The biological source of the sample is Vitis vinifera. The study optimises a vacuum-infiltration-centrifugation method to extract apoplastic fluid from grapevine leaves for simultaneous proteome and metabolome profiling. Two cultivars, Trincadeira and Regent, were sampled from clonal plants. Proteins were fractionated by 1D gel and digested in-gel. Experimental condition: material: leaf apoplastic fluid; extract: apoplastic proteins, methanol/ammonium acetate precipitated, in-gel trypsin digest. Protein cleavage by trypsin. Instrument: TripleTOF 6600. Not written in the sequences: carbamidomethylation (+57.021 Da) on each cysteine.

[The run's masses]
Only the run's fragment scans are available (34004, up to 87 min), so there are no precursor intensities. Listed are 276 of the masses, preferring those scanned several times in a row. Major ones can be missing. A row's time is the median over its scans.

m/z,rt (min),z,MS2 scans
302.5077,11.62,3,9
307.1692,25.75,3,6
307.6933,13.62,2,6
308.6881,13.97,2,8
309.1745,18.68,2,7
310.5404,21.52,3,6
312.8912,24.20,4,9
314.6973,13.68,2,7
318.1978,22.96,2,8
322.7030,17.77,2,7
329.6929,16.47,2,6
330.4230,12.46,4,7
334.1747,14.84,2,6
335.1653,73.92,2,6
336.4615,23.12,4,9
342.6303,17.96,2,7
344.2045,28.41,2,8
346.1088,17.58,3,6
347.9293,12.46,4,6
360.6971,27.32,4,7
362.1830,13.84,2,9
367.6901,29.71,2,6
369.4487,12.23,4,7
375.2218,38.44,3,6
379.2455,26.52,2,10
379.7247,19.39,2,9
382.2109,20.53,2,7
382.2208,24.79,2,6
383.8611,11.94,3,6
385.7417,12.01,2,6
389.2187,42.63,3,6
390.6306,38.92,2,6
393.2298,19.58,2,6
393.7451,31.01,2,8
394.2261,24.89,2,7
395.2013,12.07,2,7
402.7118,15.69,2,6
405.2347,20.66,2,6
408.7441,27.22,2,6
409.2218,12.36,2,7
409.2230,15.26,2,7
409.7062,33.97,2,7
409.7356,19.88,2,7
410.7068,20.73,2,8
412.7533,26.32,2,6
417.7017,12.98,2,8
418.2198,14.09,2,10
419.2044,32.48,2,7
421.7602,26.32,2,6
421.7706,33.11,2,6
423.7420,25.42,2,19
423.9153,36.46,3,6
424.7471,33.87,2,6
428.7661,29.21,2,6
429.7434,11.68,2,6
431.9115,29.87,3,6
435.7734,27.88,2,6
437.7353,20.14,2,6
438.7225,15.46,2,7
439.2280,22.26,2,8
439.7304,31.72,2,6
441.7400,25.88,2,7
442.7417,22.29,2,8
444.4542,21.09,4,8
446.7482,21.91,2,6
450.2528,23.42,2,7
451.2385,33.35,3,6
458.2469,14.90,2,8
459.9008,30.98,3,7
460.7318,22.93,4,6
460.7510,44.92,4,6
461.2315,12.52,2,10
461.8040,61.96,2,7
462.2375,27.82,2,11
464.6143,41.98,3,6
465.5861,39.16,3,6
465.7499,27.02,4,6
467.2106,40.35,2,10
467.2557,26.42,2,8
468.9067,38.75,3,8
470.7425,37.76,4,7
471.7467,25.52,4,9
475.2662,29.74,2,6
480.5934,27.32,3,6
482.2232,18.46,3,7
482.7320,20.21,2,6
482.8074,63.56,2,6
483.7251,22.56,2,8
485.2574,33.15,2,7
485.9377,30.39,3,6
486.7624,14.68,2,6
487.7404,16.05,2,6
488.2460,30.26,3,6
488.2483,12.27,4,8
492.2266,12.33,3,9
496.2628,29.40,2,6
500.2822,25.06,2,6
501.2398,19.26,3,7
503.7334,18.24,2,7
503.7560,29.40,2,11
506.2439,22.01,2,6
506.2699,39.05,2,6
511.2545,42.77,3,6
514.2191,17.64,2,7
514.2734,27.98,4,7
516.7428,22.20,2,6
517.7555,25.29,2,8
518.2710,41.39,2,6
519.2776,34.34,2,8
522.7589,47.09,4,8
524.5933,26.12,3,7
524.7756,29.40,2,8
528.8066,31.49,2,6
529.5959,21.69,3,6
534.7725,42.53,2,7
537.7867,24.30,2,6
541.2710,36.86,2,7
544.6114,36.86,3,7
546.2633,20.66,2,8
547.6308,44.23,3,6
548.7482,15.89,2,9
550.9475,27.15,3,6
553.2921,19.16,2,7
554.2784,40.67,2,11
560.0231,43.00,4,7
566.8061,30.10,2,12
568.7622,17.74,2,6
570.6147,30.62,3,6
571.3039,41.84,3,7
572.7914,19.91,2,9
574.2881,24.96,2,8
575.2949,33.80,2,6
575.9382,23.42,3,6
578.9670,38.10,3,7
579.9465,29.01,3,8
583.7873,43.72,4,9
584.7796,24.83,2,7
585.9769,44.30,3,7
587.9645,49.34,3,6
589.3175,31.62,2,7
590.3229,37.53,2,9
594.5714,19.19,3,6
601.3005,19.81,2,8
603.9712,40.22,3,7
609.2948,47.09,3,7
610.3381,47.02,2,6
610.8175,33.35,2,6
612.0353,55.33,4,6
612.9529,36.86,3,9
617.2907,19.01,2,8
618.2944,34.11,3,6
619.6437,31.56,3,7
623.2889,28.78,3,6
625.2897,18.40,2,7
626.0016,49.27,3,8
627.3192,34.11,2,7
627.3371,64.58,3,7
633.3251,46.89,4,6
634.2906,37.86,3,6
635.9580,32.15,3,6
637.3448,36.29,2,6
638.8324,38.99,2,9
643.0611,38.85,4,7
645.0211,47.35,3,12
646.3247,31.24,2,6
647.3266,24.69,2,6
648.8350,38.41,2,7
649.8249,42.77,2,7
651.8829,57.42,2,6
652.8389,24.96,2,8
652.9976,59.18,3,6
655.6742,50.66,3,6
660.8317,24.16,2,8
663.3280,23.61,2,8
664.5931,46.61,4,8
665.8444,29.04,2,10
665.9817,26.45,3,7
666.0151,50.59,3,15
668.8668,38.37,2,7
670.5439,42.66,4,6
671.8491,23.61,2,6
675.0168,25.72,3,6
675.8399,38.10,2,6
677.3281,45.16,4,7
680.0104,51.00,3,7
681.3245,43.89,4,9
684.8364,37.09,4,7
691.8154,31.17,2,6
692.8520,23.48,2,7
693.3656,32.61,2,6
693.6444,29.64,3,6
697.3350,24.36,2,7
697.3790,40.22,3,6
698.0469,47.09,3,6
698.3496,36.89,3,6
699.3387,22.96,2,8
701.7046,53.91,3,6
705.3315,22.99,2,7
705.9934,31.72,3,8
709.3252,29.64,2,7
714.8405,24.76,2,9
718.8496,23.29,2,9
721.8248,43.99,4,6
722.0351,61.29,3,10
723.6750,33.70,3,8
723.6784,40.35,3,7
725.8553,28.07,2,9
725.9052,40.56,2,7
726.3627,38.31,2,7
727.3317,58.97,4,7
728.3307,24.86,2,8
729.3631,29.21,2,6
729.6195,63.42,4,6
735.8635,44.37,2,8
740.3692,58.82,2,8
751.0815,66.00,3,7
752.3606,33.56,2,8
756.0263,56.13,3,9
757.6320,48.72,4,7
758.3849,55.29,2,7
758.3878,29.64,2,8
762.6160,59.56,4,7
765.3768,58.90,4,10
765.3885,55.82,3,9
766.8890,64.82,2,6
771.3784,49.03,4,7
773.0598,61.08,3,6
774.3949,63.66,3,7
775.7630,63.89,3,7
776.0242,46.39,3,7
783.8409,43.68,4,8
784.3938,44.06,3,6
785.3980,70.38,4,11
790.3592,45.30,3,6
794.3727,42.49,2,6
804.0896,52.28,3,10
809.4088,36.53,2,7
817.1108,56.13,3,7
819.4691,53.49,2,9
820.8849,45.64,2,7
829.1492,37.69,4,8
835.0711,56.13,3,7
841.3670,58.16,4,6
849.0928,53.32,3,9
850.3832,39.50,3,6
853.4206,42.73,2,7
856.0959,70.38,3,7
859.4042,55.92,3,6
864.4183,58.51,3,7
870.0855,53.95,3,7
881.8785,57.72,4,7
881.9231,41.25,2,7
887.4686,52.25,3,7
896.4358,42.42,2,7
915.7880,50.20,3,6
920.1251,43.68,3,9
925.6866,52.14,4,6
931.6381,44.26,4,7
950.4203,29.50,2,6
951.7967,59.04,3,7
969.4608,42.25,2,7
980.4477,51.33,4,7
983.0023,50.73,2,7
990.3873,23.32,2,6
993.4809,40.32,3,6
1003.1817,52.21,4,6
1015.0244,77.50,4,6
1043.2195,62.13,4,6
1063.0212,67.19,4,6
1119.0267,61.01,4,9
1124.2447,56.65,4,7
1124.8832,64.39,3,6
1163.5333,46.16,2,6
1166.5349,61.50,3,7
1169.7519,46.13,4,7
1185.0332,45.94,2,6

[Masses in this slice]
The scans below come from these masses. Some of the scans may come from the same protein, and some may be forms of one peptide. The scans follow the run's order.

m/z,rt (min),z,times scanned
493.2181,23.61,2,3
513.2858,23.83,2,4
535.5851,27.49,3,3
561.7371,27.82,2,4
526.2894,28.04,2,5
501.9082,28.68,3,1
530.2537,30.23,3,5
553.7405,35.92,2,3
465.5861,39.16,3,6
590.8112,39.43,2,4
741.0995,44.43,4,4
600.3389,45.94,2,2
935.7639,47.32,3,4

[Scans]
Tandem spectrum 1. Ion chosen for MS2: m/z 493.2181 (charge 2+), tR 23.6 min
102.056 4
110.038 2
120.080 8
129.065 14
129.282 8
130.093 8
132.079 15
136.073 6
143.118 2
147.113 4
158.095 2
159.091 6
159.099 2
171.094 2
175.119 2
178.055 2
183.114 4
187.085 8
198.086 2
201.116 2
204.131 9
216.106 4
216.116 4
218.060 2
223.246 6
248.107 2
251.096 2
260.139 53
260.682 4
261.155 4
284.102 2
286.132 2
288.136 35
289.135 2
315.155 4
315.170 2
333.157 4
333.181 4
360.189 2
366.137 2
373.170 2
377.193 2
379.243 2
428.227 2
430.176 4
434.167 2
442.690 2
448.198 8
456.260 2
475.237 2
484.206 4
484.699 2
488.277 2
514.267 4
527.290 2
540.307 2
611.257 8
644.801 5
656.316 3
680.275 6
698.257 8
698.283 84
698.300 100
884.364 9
Matches:
1. TWSYDEGK	99%
From: FAD-binding PCMH-type domain-containing protein (VitviT2T_015637, A0ABY9CR65)
Marked peaks: 147.113 (y1) | 204.131 (y2) | 333.181 (y3) | 448.198 (y4) | 611.257 (y5) | 698.300 (y6) | 884.364 (y7) | 442.690 (y7(2+)) | 288.136 (b2) | 315.170 (y3-H2O) | 430.176 (y4-H2O) | 680.275 (y6-H2O) | 434.167 (y7-NH3(2+)) | 260.139 (a2) | 484.206 (parent-H2O(2+)) | 484.699 (parent-NH3(2+)) | 251.096 (internal SY) | 102.056 (imm E) | 136.073 (imm Y) | 159.091 (imm W) | 289.135 (b2 iso1)

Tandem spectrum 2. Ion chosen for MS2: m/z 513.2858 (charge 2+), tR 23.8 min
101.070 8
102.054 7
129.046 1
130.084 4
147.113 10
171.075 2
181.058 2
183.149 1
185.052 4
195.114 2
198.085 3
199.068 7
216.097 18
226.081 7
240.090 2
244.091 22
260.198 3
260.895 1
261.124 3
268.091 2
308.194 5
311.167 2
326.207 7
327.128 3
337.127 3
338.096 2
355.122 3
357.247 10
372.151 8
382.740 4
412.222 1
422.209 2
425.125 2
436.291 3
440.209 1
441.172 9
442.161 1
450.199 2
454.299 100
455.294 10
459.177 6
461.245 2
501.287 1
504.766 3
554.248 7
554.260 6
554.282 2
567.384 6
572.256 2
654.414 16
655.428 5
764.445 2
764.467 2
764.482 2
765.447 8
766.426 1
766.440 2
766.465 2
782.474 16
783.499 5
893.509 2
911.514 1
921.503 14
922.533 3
Matches:
1. NEQSIPPLK	99%
From: FAD-binding PCMH-type domain-containing protein (VitviT2T_015637, A0ABY9CR65)
Marked peaks: 147.113 (y1) | 260.198 (y2) | 357.247 (y3) | 454.299 (y4) | 567.384 (y5) | 654.414 (y6) | 782.474 (y7) | 911.514 (y8) | 244.091 (b2) | 372.151 (b3) | 459.177 (b4) | 572.256 (b5) | 130.084 (y1-NH3) | 436.291 (y4-H2O) | 764.467 (y7-H2O) | 765.447 (y7-NH3) | 382.740 (y7-H2O(2+)) | 893.509 (y8-H2O) | 226.081 (b2-H2O) | 355.122 (b3-NH3) | 441.172 (b4-H2O) | 442.161 (b4-NH3) | 554.260 (b5-H2O) | 216.097 (a2) | 504.766 (parent-NH3(2+)) | 195.114 (internal PP) | 308.194 (internal IPP) | 101.070 (imm Q) | 102.054 (imm E) | 655.428 (y6 iso1) | 766.440 (y7-NH3 iso1)

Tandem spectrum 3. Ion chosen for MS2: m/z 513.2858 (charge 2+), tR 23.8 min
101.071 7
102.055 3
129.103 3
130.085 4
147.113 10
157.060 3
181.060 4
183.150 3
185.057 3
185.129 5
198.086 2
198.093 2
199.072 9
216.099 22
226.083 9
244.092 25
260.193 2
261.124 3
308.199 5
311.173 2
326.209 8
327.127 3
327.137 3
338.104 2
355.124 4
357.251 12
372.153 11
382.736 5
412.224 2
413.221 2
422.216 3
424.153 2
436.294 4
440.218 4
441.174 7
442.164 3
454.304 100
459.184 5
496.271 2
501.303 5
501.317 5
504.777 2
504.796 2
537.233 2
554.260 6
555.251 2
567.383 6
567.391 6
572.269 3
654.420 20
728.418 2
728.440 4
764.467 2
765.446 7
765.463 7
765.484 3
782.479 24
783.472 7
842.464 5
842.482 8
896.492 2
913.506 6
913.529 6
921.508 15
Same precursor as scan 2 and at about the same time. Recurring here: scan 2's b4, b5, y1, y3, y4, y5, y6 and y7.
Matches:
1. NEQSIPPLK	99%
From: FAD-binding PCMH-type domain-containing protein (VitviT2T_015637, A0ABY9CR65)
Marked peaks: 147.113 (y1) | 357.251 (y3) | 454.304 (y4) | 567.383 (y5) | 654.420 (y6) | 782.479 (y7) | 244.092 (b2) | 372.153 (b3) | 459.184 (b4) | 572.269 (b5) | 129.103 (y1-H2O) | 130.085 (y1-NH3) | 436.294 (y4-H2O) | 764.467 (y7-H2O) | 765.446 (y7-NH3) | 382.736 (y7-H2O(2+)) | 226.083 (b2-H2O) | 355.124 (b3-NH3) | 441.174 (b4-H2O) | 554.260 (b5-H2O) | 216.099 (a2) | 504.777 (parent-NH3(2+)) | 308.199 (internal IPP) | 101.071 (imm Q) | 102.055 (imm E) | 783.472 (y7 iso1)

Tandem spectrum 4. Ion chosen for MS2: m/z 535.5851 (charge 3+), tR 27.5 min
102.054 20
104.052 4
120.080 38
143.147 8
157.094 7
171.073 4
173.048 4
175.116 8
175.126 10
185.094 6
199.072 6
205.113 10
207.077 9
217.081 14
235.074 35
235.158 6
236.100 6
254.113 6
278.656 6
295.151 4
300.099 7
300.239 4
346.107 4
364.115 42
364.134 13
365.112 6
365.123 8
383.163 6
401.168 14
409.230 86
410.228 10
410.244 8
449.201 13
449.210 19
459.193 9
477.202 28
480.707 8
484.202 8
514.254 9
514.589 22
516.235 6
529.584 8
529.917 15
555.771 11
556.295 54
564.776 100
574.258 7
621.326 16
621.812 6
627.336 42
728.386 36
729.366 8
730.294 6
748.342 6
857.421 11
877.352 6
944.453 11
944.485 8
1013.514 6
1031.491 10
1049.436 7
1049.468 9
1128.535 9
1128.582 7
Matches:
1. M(ox)SEIPSSETAFPHR	99%
From: FAD-binding PCMH-type domain-containing protein (VitviT2T_015637, A0ABY9CR65)
Marked peaks: 175.116 (y1) | 409.230 (y3) | 205.113 (y3(2+)) | 556.295 (y4) | 278.656 (y4(2+)) | 627.336 (y5) | 728.386 (y6) | 857.421 (y7) | 944.453 (y8) | 1031.491 (y9) | 516.235 (y9(2+)) | 1128.535 (y10) | 564.776 (y10(2+)) | 621.326 (y11(2+)) | 729.366 (y13(2+)) | 235.074 (b2) | 364.115 (b3) | 477.202 (b4) | 574.258 (b5) | 748.342 (b7) | 877.352 (b8) | 1049.436 (b10) | 295.151 (y2-NH3) | 555.771 (y10-H2O(2+)) | 171.073 (b2-CH4SO) | 346.107 (b3-H2O) | 459.193 (b4-H2O) | 730.294 (b7-H2O) | 207.077 (a2) | 449.210 (a4) | 514.254 (parent-CH4SO(3+)) | 529.584 (parent-H2O(3+)) | 529.917 (parent-NH3(3+)) | 157.094 (internal PS-CO) | 185.094 (internal PS) | 199.072 (internal SE-H2O) | 217.081 (internal SE) | 401.168 (internal PSSE) | 449.201 (internal ETAF) | 102.054 (imm E) | 104.052 (imm M) | 120.080 (imm F) | 365.112 (b3 iso1) | 365.123 (b3 iso1) | 410.228 (y3 iso1)

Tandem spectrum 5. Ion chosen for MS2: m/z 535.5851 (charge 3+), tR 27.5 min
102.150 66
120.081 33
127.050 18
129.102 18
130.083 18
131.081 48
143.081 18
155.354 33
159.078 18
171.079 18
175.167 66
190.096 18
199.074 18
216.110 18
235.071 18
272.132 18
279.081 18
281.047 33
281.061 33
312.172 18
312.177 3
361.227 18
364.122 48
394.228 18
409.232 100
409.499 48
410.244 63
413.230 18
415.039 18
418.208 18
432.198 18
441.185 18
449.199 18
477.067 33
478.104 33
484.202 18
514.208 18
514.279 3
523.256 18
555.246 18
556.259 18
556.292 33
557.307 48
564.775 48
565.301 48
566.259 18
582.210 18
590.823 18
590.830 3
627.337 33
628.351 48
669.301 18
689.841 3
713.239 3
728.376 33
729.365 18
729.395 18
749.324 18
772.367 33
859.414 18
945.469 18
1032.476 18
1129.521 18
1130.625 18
Same precursor as scan 4 and at about the same time. The peaks in common include scan 4's b2, b3, y3, y4, y5, y6, y10(2+) and y13(2+).
Matches:
1. M(ox)SEIPSSETAFPHR	99%
From: FAD-binding PCMH-type domain-containing protein (VitviT2T_015637, A0ABY9CR65)
Marked peaks: 312.177 (y2) | 409.232 (y3) | 556.292 (y4) | 627.337 (y5) | 728.376 (y6) | 564.775 (y10(2+)) | 729.365 (y13(2+)) | 235.071 (b2) | 364.122 (b3) | 171.079 (b2-CH4SO) | 556.259 (b5-H2O) | 449.199 (internal ETAF) | 120.081 (imm F)

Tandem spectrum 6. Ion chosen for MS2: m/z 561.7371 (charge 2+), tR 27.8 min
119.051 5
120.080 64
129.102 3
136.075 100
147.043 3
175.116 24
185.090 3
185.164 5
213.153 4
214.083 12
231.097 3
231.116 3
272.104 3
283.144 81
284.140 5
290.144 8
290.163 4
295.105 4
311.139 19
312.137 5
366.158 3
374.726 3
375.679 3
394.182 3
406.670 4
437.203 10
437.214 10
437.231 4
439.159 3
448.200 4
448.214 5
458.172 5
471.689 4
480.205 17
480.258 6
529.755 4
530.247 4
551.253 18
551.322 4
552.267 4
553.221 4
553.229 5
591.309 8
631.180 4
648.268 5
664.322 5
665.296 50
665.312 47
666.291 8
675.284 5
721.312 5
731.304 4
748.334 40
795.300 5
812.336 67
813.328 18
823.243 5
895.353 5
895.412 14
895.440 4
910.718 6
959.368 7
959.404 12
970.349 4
Matches:
1. YFM(ox)NNFDR	99%
From: FAD-binding PCMH-type domain-containing protein (VitviT2T_015637, A0ABY9CR65)
Marked peaks: 175.116 (y1) | 290.144 (y2) | 437.214 (y3) | 551.253 (y4) | 665.296 (y5) | 812.336 (y6) | 406.670 (y6(2+)) | 959.404 (y7) | 480.205 (y7(2+)) | 311.139 (b2) | 458.172 (b3) | 648.268 (y5-NH3) | 748.334 (y6-CH4SO) | 795.300 (y6-NH3) | 895.412 (y7-CH4SO) | 448.200 (y7-CH4SO(2+)) | 471.689 (y7-NH3(2+)) | 394.182 (b3-CH4SO) | 283.144 (a2) | 553.221 (parent-NH3(2+)) | 295.105 (internal FM(ox)) | 120.080 (imm F) | 136.075 (imm Y) | 312.137 (b2 iso1) | 666.291 (y5 iso1) | 813.328 (y6 iso1)

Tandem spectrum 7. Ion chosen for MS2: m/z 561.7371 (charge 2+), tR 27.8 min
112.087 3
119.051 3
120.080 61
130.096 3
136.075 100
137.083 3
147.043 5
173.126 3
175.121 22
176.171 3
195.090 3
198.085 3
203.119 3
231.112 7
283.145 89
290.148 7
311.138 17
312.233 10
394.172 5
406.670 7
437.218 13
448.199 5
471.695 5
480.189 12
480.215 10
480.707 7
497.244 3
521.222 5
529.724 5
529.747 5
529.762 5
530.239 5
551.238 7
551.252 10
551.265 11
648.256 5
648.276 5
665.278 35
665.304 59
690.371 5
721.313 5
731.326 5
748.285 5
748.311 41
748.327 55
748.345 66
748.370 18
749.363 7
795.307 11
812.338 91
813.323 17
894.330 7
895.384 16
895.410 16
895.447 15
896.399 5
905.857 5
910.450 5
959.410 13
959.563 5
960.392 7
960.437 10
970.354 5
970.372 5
Same precursor as scan 6 and at about the same time. The peaks in common include that scan's y2, y3, y4, y5, y6, y6(2+), y7 and y7(2+).
Matches:
1. YFM(ox)NNFDR	99%
From: FAD-binding PCMH-type domain-containing protein (VitviT2T_015637, A0ABY9CR65)
Marked peaks: 175.121 (y1) | 290.148 (y2) | 437.218 (y3) | 551.252 (y4) | 665.304 (y5) | 812.338 (y6) | 406.670 (y6(2+)) | 959.410 (y7) | 480.215 (y7(2+)) | 311.138 (b2) | 648.276 (y5-NH3) | 748.345 (y6-CH4SO) | 795.307 (y6-NH3) | 895.410 (y7-CH4SO) | 471.695 (y7-NH3(2+)) | 394.172 (b3-CH4SO) | 283.145 (a2) | 529.747 (parent-CH4SO(2+)) | 112.087 (imm R-NH3) | 120.080 (imm F) | 136.075 (imm Y) | 896.399 (y7-CH4SO iso1)

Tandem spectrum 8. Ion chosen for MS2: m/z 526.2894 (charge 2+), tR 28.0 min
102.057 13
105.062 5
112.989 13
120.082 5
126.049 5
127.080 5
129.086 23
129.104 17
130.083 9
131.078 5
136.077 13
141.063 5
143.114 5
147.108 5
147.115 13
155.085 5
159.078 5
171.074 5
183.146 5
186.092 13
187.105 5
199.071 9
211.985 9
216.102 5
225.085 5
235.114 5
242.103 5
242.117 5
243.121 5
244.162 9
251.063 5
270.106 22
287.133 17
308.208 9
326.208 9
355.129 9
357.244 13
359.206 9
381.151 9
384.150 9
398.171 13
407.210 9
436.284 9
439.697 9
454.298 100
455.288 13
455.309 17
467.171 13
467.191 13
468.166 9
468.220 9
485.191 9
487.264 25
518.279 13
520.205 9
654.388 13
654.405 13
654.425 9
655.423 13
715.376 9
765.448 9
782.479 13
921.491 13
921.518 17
Against scan 2, this peptide measures about 26.01 Da heavier. Recurring here: scan 2's y1, y3, y4, y6 and y7. Shifted by that mass: scan 2's b2 to 270.106, b4 to 485.191.
Matches:
1. (+26)-NEQSIPPLK	90%
From: FAD-binding PCMH-type domain-containing protein (VitviT2T_015637, A0ABY9CR65)
Marked peaks: 147.115 (y1) | 357.244 (y3) | 454.298 (y4) | 654.425 (y6) | 782.479 (y7) | 141.063 (b1) | 270.106 (b2) | 398.171 (b3) | 485.191 (b4) | 129.104 (y1-H2O) | 130.083 (y1-NH3) | 436.284 (y4-H2O) | 765.448 (y7-NH3) | 381.151 (b3-NH3) | 467.191 (b4-H2O) | 468.166 (b4-NH3) | 242.117 (a2) | 102.057 (imm E)

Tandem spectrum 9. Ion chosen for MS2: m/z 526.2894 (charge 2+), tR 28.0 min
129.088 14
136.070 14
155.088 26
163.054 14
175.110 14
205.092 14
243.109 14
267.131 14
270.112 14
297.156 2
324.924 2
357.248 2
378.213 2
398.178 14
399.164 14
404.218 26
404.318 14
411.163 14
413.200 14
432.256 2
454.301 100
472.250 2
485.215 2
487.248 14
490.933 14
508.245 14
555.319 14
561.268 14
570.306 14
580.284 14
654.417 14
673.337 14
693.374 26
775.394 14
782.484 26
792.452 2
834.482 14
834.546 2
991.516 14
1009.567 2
The same precursor as scan 8 and at about the same time. The peaks in common include that scan's b2, b3, y3, y4, y6 and y7.
Matches:
1. (+26)-NEQSIPPLK	90%
From: FAD-binding PCMH-type domain-containing protein (VitviT2T_015637, A0ABY9CR65)
Marked peaks: 357.248 (y3) | 454.301 (y4) | 654.417 (y6) | 782.484 (y7) | 270.112 (b2) | 398.178 (b3) | 485.215 (b4) | 580.284 (b5-H2O) | 775.394 (b7-NH3)

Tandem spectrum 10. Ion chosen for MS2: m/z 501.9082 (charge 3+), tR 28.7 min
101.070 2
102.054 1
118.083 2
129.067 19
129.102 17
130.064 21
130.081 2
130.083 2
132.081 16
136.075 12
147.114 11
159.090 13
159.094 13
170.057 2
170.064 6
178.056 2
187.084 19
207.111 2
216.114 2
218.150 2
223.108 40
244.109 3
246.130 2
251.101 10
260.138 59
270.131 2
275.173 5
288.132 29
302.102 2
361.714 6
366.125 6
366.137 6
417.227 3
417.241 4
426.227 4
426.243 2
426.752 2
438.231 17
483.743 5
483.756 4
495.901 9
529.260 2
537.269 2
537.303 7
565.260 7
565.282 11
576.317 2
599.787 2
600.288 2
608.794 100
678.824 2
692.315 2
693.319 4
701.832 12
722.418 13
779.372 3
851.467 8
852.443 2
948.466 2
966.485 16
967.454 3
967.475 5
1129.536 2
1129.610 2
Compared with scan 1, this peptide measures about 518.28 Da heavier. Recurring here: scan 1's b2 and y1. Shifted by that mass, divided by the ion's charge: scan 1's y2 to 722.418 (y7 here), y3 to 851.467 (y8 here), y4 to 966.485 (y9 here), y5 to 1129.536 (y10 here), y7(2+) to 701.832 (y12(2+) here).
Matches:
1. TWSYDEGKVYGAK	99%
From: FAD-binding PCMH-type domain-containing protein (VitviT2T_015637, A0ABY9CR65)
Marked peaks: 147.114 (y1) | 218.150 (y2) | 275.173 (y3) | 438.231 (y4) | 537.303 (y5) | 722.418 (y7) | 361.714 (y7(2+)) | 851.467 (y8) | 426.227 (y8(2+)) | 966.485 (y9) | 483.743 (y9(2+)) | 1129.536 (y10) | 565.282 (y10(2+)) | 608.794 (y11(2+)) | 701.832 (y12(2+)) | 288.132 (b2) | 129.102 (y1-H2O) | 130.083 (y1-NH3) | 417.227 (y8-H2O(2+)) | 948.466 (y9-H2O) | 599.787 (y11-H2O(2+)) | 600.288 (y11-NH3(2+)) | 693.319 (y12-NH3(2+)) | 270.131 (b2-H2O) | 260.138 (a2) | 495.901 (parent-H2O(3+)) | 101.070 (internal GA-CO) | 129.067 (internal GA) | 223.108 (internal SY-CO) | 251.101 (internal SY) | 302.102 (internal DEG) | 366.125 (internal SYD) | 102.054 (imm E) | 136.075 (imm Y) | 159.090 (imm W) | 967.475 (y9 iso1)

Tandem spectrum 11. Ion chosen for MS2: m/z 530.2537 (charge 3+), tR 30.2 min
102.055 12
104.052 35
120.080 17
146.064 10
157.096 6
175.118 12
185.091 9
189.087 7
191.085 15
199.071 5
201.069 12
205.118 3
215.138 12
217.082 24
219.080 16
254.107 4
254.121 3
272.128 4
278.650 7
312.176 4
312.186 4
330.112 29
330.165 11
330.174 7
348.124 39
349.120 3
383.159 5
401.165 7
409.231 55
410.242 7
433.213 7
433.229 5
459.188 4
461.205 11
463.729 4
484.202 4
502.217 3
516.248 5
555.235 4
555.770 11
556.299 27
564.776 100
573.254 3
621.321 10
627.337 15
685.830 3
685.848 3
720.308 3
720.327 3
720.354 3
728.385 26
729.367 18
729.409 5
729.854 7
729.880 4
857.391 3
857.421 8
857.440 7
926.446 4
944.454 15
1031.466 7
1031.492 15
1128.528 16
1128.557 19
Against scan 4, this peptide measures about 15.99 Da lighter. Shared peaks include scan 4's y6, y7, y8, y9, y10, y10(2+), y11(2+) and y13(2+). Shifted by that mass: scan 4's b2 to 219.080, b3 to 348.124, b4 to 461.205.
Matches:
1. MSEIPSSETAFPHR	99%
From: FAD-binding PCMH-type domain-containing protein (VitviT2T_015637, A0ABY9CR65)
Marked peaks: 175.118 (y1) | 312.176 (y2) | 409.231 (y3) | 205.118 (y3(2+)) | 556.299 (y4) | 278.650 (y4(2+)) | 627.337 (y5) | 728.385 (y6) | 857.421 (y7) | 944.454 (y8) | 1031.492 (y9) | 516.248 (y9(2+)) | 1128.557 (y10) | 564.776 (y10(2+)) | 621.321 (y11(2+)) | 685.830 (y12(2+)) | 729.367 (y13(2+)) | 219.080 (b2) | 348.124 (b3) | 461.205 (b4) | 926.446 (y8-H2O) | 463.729 (y8-H2O(2+)) | 555.770 (y10-H2O(2+)) | 720.354 (y13-H2O(2+)) | 201.069 (b2-H2O) | 330.112 (b3-H2O) | 191.085 (a2) | 433.213 (a4) | 157.096 (internal PS-CO) | 185.091 (internal PS) | 189.087 (internal SE-CO) | 199.071 (internal SE-H2O) | 217.082 (internal SE) | 272.128 (internal PSS) | 330.165 (internal SEI) | 401.165 (internal PSSE) | 502.217 (internal PSSET) | 573.254 (internal PSSETA) | 102.055 (imm E) | 104.052 (imm M) | 120.080 (imm F) | 729.880 (y13(2+) iso1)

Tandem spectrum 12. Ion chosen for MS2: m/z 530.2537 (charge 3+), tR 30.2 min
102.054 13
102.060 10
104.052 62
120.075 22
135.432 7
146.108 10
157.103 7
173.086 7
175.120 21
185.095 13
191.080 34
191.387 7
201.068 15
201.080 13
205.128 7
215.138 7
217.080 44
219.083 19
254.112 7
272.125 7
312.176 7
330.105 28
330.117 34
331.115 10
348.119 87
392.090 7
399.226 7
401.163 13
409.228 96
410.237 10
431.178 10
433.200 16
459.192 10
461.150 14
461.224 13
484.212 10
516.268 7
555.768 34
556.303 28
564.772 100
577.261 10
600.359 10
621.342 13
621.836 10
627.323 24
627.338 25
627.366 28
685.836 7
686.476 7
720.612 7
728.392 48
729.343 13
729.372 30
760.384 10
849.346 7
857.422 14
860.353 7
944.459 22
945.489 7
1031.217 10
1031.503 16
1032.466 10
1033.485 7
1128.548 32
The same precursor as scan 11 and at about the same time. Shared peaks include scan 11's y5, y6, y7, y8, y9, y10, y10(2+) and y12(2+).
Matches:
1. MSEIPSSETAFPHR	99%
From: FAD-binding PCMH-type domain-containing protein (VitviT2T_015637, A0ABY9CR65)
Marked peaks: 175.120 (y1) | 312.176 (y2) | 409.228 (y3) | 556.303 (y4) | 627.338 (y5) | 728.392 (y6) | 857.422 (y7) | 944.459 (y8) | 1031.503 (y9) | 516.268 (y9(2+)) | 1128.548 (y10) | 564.772 (y10(2+)) | 621.342 (y11(2+)) | 685.836 (y12(2+)) | 729.343 (y13(2+)) | 219.083 (b2) | 348.119 (b3) | 461.224 (b4) | 1033.485 (b10) | 555.768 (y10-H2O(2+)) | 201.068 (b2-H2O) | 330.117 (b3-H2O) | 191.080 (a2) | 185.095 (internal PS) | 217.080 (internal SE) | 254.112 (internal PSS-H2O) | 272.125 (internal PSS) | 401.163 (internal PSSE) | 102.054 (imm E) | 104.052 (imm M) | 331.115 (b3-H2O iso1) | 410.237 (y3 iso1) | 621.836 (y11(2+) iso1)

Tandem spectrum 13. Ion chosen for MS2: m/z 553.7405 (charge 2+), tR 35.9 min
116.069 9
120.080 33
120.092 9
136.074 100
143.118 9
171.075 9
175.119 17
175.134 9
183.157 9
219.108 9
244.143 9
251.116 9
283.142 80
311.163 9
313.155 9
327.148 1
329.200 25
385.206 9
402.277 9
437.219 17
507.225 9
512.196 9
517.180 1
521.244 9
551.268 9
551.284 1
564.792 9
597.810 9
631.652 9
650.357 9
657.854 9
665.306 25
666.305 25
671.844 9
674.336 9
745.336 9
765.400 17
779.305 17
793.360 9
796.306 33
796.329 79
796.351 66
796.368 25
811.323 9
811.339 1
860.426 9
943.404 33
Relative to scan 6, this peptide measures about 15.99 Da lighter. Shared peaks include scan 6's y1, y3 and y5. Shifted by that mass: scan 6's y6 to 796.351, y7 to 943.404.
Matches:
1. YFMNNFDR	99%
From: FAD-binding PCMH-type domain-containing protein (VitviT2T_015637, A0ABY9CR65)
Marked peaks: 175.119 (y1) | 437.219 (y3) | 551.268 (y4) | 665.306 (y5) | 796.351 (y6) | 943.404 (y7) | 779.305 (y6-NH3) | 283.142 (a2) | 120.080 (imm F) | 136.074 (imm Y)

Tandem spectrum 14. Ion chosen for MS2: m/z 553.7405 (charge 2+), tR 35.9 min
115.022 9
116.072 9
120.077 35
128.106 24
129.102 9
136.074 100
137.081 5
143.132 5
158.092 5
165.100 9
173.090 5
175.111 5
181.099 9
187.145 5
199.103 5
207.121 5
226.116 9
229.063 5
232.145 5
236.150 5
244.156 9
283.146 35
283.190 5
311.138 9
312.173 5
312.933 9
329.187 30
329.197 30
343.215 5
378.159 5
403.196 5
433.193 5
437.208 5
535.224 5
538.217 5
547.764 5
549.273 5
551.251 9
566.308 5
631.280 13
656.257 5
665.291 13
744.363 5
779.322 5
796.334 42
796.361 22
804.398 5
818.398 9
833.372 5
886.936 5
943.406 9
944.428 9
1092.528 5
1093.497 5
The same precursor as scan 13 and at about the same time. Shared peaks include that scan's y3, y5, y6 and y7.
Matches:
1. YFMNNFDR	99%
From: FAD-binding PCMH-type domain-containing protein (VitviT2T_015637, A0ABY9CR65)
Marked peaks: 437.208 (y3) | 551.251 (y4) | 665.291 (y5) | 796.334 (y6) | 943.406 (y7) | 311.138 (b2) | 158.092 (y1-NH3) | 779.322 (y6-NH3) | 538.217 (b4-H2O) | 283.146 (a2) | 120.077 (imm F) | 136.074 (imm Y) | 137.081 (imm Y iso1)

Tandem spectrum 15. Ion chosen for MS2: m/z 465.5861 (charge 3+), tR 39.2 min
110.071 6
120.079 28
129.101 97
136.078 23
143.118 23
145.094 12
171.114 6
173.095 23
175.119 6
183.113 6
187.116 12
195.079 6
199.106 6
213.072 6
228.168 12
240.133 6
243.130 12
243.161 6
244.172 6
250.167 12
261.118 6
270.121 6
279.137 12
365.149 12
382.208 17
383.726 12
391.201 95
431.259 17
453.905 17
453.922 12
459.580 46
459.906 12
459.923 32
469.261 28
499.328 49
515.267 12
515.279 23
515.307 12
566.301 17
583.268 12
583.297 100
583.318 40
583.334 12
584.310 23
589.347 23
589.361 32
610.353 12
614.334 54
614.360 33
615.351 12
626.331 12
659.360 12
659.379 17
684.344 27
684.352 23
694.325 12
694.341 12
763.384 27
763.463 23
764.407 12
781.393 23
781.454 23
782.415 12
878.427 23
Matches:
1. VKTAVDPTNFFR	99%
From: FAD-binding PCMH-type domain-containing protein (VitviT2T_015637, A0ABY9CR65)
Marked peaks: 175.119 (y1) | 469.261 (y3) | 583.297 (y4) | 684.344 (y5) | 781.393 (y6) | 391.201 (y6(2+)) | 584.310 (y10(2+)) | 228.168 (b2) | 499.328 (b5) | 250.167 (b5(2+)) | 614.360 (b6) | 763.384 (y6-H2O) | 382.208 (y6-H2O(2+)) | 878.427 (y7-H2O) | 459.580 (parent-H2O(3+)) | 459.906 (parent-NH3(3+)) | 143.118 (internal AV-CO) | 171.114 (internal AV) | 173.095 (internal TA) | 199.106 (internal PT) | 120.079 (imm F)

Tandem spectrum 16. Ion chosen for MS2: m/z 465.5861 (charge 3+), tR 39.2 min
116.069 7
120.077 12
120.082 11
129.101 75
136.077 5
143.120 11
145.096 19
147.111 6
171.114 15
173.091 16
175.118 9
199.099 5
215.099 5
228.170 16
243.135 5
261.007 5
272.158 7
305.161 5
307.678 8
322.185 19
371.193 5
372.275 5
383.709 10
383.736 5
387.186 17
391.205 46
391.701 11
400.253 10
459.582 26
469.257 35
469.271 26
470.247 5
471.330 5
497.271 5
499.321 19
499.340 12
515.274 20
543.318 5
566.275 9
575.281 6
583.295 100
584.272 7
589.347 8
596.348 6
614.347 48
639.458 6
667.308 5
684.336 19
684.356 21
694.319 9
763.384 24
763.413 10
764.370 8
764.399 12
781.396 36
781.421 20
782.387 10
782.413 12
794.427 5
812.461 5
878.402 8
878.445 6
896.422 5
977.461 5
The same precursor as scan 15 and at about the same time. The peaks in common include that scan's b2, b5, b6, y1, y3, y4, y6 and y6(2+).
Matches:
1. VKTAVDPTNFFR	98%
From: FAD-binding PCMH-type domain-containing protein (VitviT2T_015637, A0ABY9CR65)
Marked peaks: 175.118 (y1) | 322.185 (y2) | 469.257 (y3) | 583.295 (y4) | 781.396 (y6) | 391.205 (y6(2+)) | 896.422 (y7) | 228.170 (b2) | 400.253 (b4) | 499.321 (b5) | 614.347 (b6) | 307.678 (b6(2+)) | 305.161 (y2-NH3) | 566.275 (y4-NH3) | 763.384 (y6-H2O) | 764.370 (y6-NH3) | 878.402 (y7-H2O) | 575.281 (y10-H2O(2+)) | 471.330 (a5) | 459.582 (parent-H2O(3+)) | 143.120 (internal AV-CO) | 145.096 (internal TA-CO) | 171.114 (internal AV) | 173.091 (internal TA) | 215.099 (internal VD) | 272.158 (internal TAV) | 387.186 (internal TAVD) | 120.082 (imm F) | 391.701 (y6(2+) iso1) | 764.399 (y6-H2O iso1) | 782.387 (y6 iso1)

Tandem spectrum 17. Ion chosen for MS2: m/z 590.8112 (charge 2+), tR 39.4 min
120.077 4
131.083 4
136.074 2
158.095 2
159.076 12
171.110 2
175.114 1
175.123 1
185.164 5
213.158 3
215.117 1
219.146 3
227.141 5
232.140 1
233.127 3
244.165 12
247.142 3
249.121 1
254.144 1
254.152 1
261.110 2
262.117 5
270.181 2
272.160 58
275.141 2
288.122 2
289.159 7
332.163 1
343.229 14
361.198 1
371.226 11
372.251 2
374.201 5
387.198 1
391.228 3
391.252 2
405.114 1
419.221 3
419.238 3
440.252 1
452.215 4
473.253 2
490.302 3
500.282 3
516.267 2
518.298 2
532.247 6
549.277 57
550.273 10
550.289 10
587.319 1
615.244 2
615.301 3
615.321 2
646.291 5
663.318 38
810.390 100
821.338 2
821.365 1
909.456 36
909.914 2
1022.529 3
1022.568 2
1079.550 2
Matches:
1. TGLVFNPYGGR	99%
From: FAD-binding PCMH-type domain-containing protein (VitviT2T_015637, A0ABY9CR65)
Marked peaks: 175.123 (y1) | 232.140 (y2) | 289.159 (y3) | 452.215 (y4) | 549.277 (y5) | 275.141 (y5(2+)) | 663.318 (y6) | 332.163 (y6(2+)) | 810.390 (y7) | 909.456 (y8) | 1022.529 (y9) | 1079.550 (y10) | 159.076 (b2) | 272.160 (b3) | 371.226 (b4) | 518.298 (b5) | 158.095 (y1-NH3) | 215.117 (y2-NH3) | 532.247 (y5-NH3) | 646.291 (y6-NH3) | 254.152 (b3-H2O) | 500.282 (b5-H2O) | 615.321 (b6-NH3) | 131.083 (a2) | 244.165 (a3) | 343.229 (a4) | 490.302 (a5) | 171.110 (internal GL) | 185.164 (internal LV-CO) | 213.158 (internal LV) | 219.146 (internal VF-CO) | 247.142 (internal VF) | 262.117 (internal FN) | 270.181 (internal GLV) | 136.074 (imm Y) | 550.273 (y5 iso1) | 550.289 (y5 iso1)

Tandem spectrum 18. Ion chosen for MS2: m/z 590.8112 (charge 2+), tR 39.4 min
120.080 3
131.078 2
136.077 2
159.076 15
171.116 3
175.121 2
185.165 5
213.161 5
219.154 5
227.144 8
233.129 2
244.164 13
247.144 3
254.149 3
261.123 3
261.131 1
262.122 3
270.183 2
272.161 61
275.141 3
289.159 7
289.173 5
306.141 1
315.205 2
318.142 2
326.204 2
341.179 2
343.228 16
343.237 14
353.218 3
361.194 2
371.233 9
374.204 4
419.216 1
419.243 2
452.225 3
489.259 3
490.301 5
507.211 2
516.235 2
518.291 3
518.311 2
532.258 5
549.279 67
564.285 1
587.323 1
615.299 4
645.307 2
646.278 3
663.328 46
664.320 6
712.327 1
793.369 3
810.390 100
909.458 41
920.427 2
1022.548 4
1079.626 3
The same precursor as scan 17 and at about the same time. Recurring here: that scan's y3, y4, y5, y5(2+), y6, y7, y8 and y9.
Matches:
1. TGLVFNPYGGR	99%
From: FAD-binding PCMH-type domain-containing protein (VitviT2T_015637, A0ABY9CR65)
Marked peaks: 175.121 (y1) | 289.159 (y3) | 452.225 (y4) | 549.279 (y5) | 275.141 (y5(2+)) | 663.328 (y6) | 810.390 (y7) | 909.458 (y8) | 1022.548 (y9) | 159.076 (b2) | 272.161 (b3) | 371.233 (b4) | 518.291 (b5) | 532.258 (y5-NH3) | 646.278 (y6-NH3) | 793.369 (y7-NH3) | 254.149 (b3-H2O) | 353.218 (b4-H2O) | 615.299 (b6-NH3) | 131.078 (a2) | 244.164 (a3) | 343.237 (a4) | 490.301 (a5) | 171.116 (internal GL) | 185.165 (internal LV-CO) | 213.161 (internal LV) | 219.154 (internal VF-CO) | 233.129 (internal PY-CO) | 247.144 (internal VF) | 261.123 (internal PY) | 262.122 (internal FN) | 270.183 (internal GLV) | 318.142 (internal PYG) | 120.080 (imm F) | 136.077 (imm Y)

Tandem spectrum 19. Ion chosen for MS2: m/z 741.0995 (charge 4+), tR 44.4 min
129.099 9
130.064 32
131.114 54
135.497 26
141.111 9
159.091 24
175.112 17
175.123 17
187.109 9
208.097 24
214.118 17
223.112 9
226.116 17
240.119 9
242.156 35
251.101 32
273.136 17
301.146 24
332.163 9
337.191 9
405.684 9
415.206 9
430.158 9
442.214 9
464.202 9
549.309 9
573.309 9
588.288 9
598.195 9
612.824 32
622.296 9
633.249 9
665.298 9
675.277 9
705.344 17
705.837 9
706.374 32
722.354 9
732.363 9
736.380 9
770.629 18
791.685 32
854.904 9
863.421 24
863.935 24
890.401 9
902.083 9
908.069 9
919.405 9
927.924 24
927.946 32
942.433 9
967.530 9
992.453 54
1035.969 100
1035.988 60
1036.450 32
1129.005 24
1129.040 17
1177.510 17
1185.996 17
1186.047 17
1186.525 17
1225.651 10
Matches:
1. IQYSVNWSEEGEEADKEYMTQIRR	90%
From: FAD-binding PCMH-type domain-containing protein (VitviT2T_015637, A0ABY9CR65)
Marked peaks: 175.123 (y1) | 967.530 (y7) | 612.824 (y9(2+)) | 705.837 (y11(2+)) | 863.421 (y14(2+)) | 927.946 (y15(2+)) | 992.453 (y16(2+)) | 1035.969 (y17(2+)) | 1129.005 (y18(2+)) | 1186.047 (y19(2+)) | 242.156 (b2) | 705.344 (b6) | 854.904 (y14-NH3(2+)) | 919.405 (y15-NH3(2+)) | 1177.510 (y19-NH3(2+)) | 573.309 (b5-H2O) | 1186.525 (b20-H2O(2+)) | 301.146 (internal SVN) | 159.091 (imm W) | 863.935 (y14(2+) iso1)

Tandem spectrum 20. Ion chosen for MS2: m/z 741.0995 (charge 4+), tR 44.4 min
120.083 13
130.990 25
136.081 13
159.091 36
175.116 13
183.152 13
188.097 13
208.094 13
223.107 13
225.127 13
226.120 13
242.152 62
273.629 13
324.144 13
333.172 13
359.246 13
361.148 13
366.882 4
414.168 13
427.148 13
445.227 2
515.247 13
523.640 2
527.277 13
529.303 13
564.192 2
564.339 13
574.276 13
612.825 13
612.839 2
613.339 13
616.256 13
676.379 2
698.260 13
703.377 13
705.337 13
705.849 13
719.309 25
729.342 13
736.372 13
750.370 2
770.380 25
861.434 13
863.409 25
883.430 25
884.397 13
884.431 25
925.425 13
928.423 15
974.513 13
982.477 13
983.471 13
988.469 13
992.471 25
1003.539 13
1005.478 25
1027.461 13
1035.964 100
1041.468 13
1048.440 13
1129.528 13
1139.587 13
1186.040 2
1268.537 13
Same precursor as scan 19 and at about the same time. Recurring here: that scan's b2, b6, y9(2+), y11(2+), y14(2+), y16(2+), y17(2+) and y19(2+).
Matches:
1. IQYSVNWSEEGEEADKEYMTQIRR	90%
From: FAD-binding PCMH-type domain-containing protein (VitviT2T_015637, A0ABY9CR65)
Marked peaks: 175.116 (y1) | 612.825 (y9(2+)) | 705.849 (y11(2+)) | 770.380 (y12(2+)) | 863.409 (y14(2+)) | 992.471 (y16(2+)) | 1035.964 (y17(2+)) | 1186.040 (y19(2+)) | 242.152 (b2) | 705.337 (b6) | 983.471 (y16-H2O(2+)) | 1027.461 (y17-NH3(2+)) | 225.127 (b2-NH3) | 574.276 (b5-NH3) | 361.148 (internal MTQ) | 159.091 (imm W)

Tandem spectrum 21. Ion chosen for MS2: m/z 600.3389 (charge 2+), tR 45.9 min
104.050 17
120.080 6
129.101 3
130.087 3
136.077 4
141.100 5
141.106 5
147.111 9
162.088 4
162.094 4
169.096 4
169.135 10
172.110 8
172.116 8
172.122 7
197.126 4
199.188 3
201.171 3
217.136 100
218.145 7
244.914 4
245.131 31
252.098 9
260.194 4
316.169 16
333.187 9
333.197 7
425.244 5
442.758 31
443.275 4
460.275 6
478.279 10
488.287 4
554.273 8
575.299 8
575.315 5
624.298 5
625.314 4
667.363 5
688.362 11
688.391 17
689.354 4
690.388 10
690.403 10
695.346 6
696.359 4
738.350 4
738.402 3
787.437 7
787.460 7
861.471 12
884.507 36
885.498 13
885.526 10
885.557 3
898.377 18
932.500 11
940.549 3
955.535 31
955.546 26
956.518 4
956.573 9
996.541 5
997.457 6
Matches:
1. MIAPVIDELAK	99%
From: Thioredoxin domain-containing protein (VitviT2T_027967, A0ABY9DUT7)
Marked peaks: 147.111 (y1) | 218.145 (y2) | 460.275 (y4) | 575.299 (y5) | 688.391 (y6) | 787.460 (y7) | 884.507 (y8) | 442.758 (y8(2+)) | 955.546 (y9) | 478.279 (y9(2+)) | 245.131 (b2) | 316.169 (b3) | 129.101 (y1-H2O) | 130.087 (y1-NH3) | 217.136 (a2) | 141.100 (internal AP-CO) | 169.096 (internal AP) | 169.135 (internal PV-CO) | 197.126 (internal PV) | 425.244 (internal PVID) | 554.273 (internal PVIDE) | 667.363 (internal PVIDEL) | 104.050 (imm M) | 885.498 (y8 iso1)

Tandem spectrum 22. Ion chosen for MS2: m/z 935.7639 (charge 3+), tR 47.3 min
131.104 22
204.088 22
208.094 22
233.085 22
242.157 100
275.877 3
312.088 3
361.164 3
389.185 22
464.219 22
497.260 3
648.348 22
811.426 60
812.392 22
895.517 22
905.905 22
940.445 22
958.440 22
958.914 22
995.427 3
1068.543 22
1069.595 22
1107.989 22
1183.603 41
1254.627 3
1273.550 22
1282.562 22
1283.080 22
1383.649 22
Compared with scan 19, this peptide measures about 156.10 Da lighter. Recurring here: that scan's b2. Shifted by that mass, divided by the ion's charge: scan 19's y7 to 811.426 (y6 here), y19(2+) to 1107.989 (y18(2+) here).
Matches:
1. IQYSVNWSEEGEEADKEYMTQIR	90%
From: FAD-binding PCMH-type domain-containing protein (VitviT2T_015637, A0ABY9CR65)
Marked peaks: 648.348 (y5) | 811.426 (y6) | 940.445 (y7) | 1068.543 (y8) | 1183.603 (y9) | 1254.627 (y10) | 1383.649 (y11) | 1107.989 (y18(2+)) | 1282.562 (y21(2+)) | 242.157 (b2) | 905.905 (y15-NH3(2+)) | 1273.550 (y21-H2O(2+)) | 464.219 (internal YSVN) | 1283.080 (y21(2+) iso1)

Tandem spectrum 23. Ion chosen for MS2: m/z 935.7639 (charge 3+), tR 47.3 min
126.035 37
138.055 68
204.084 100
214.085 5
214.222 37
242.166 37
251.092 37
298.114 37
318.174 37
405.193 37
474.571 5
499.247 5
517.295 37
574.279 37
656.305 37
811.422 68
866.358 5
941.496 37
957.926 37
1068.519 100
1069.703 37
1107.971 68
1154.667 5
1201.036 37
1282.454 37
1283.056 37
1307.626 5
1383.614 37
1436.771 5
The same precursor as scan 22 and at about the same time. Recurring here: scan 22's y6, y8 and y18(2+).
Matches:
1. IQYSVNWSEEGEEADKEYMTQIR	90%
From: FAD-binding PCMH-type domain-containing protein (VitviT2T_015637, A0ABY9CR65)
Marked peaks: 517.295 (y4) | 811.422 (y6) | 1068.519 (y8) | 1383.614 (y11) | 957.926 (y16(2+)) | 1107.971 (y18(2+)) | 1201.036 (y20(2+)) | 405.193 (b3) | 574.279 (b5-NH3)

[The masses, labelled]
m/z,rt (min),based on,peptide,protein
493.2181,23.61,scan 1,TWSYDEGK,FAD-binding PCMH-type domain-containing protein (A0ABY9CR65)
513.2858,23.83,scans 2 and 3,NEQSIPPLK,FAD-binding PCMH-type domain-containing protein (A0ABY9CR65)
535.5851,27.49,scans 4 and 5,M(ox)SEIPSSETAFPHR,FAD-binding PCMH-type domain-containing protein (A0ABY9CR65)
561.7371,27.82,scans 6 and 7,YFM(ox)NNFDR,FAD-binding PCMH-type domain-containing protein (A0ABY9CR65)
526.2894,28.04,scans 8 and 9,(+26)-NEQSIPPLK,FAD-binding PCMH-type domain-containing protein (A0ABY9CR65)
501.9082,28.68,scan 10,TWSYDEGKVYGAK,FAD-binding PCMH-type domain-containing protein (A0ABY9CR65)
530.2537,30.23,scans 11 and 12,MSEIPSSETAFPHR,FAD-binding PCMH-type domain-containing protein (A0ABY9CR65)
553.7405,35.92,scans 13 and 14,YFMNNFDR,FAD-binding PCMH-type domain-containing protein (A0ABY9CR65)
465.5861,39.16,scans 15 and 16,VKTAVDPTNFFR,FAD-binding PCMH-type domain-containing protein (A0ABY9CR65)
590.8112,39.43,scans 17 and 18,TGLVFNPYGGR,FAD-binding PCMH-type domain-containing protein (A0ABY9CR65)
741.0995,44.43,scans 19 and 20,IQYSVNWSEEGEEADKEYMTQIRR,FAD-binding PCMH-type domain-containing protein (A0ABY9CR65)
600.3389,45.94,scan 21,MIAPVIDELAK,Thioredoxin domain-containing protein (A0ABY9DUT7)
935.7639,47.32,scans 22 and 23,IQYSVNWSEEGEEADKEYMTQIR,FAD-binding PCMH-type domain-containing protein (A0ABY9CR65)

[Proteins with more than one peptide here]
- Scans 1, 2, 3, 4, 5, 6, 7, 8, 9, 10, 11, 12, 13, 14, 15, 16, 17, 18, 19, 20, 22 and 23: 9 peptides of FAD-binding PCMH-type domain-containing protein (VitviT2T_015637, A0ABY9CR65). These scans cover residues 435-459, 466-489, 519-539 and 543-563 of its 563 residues.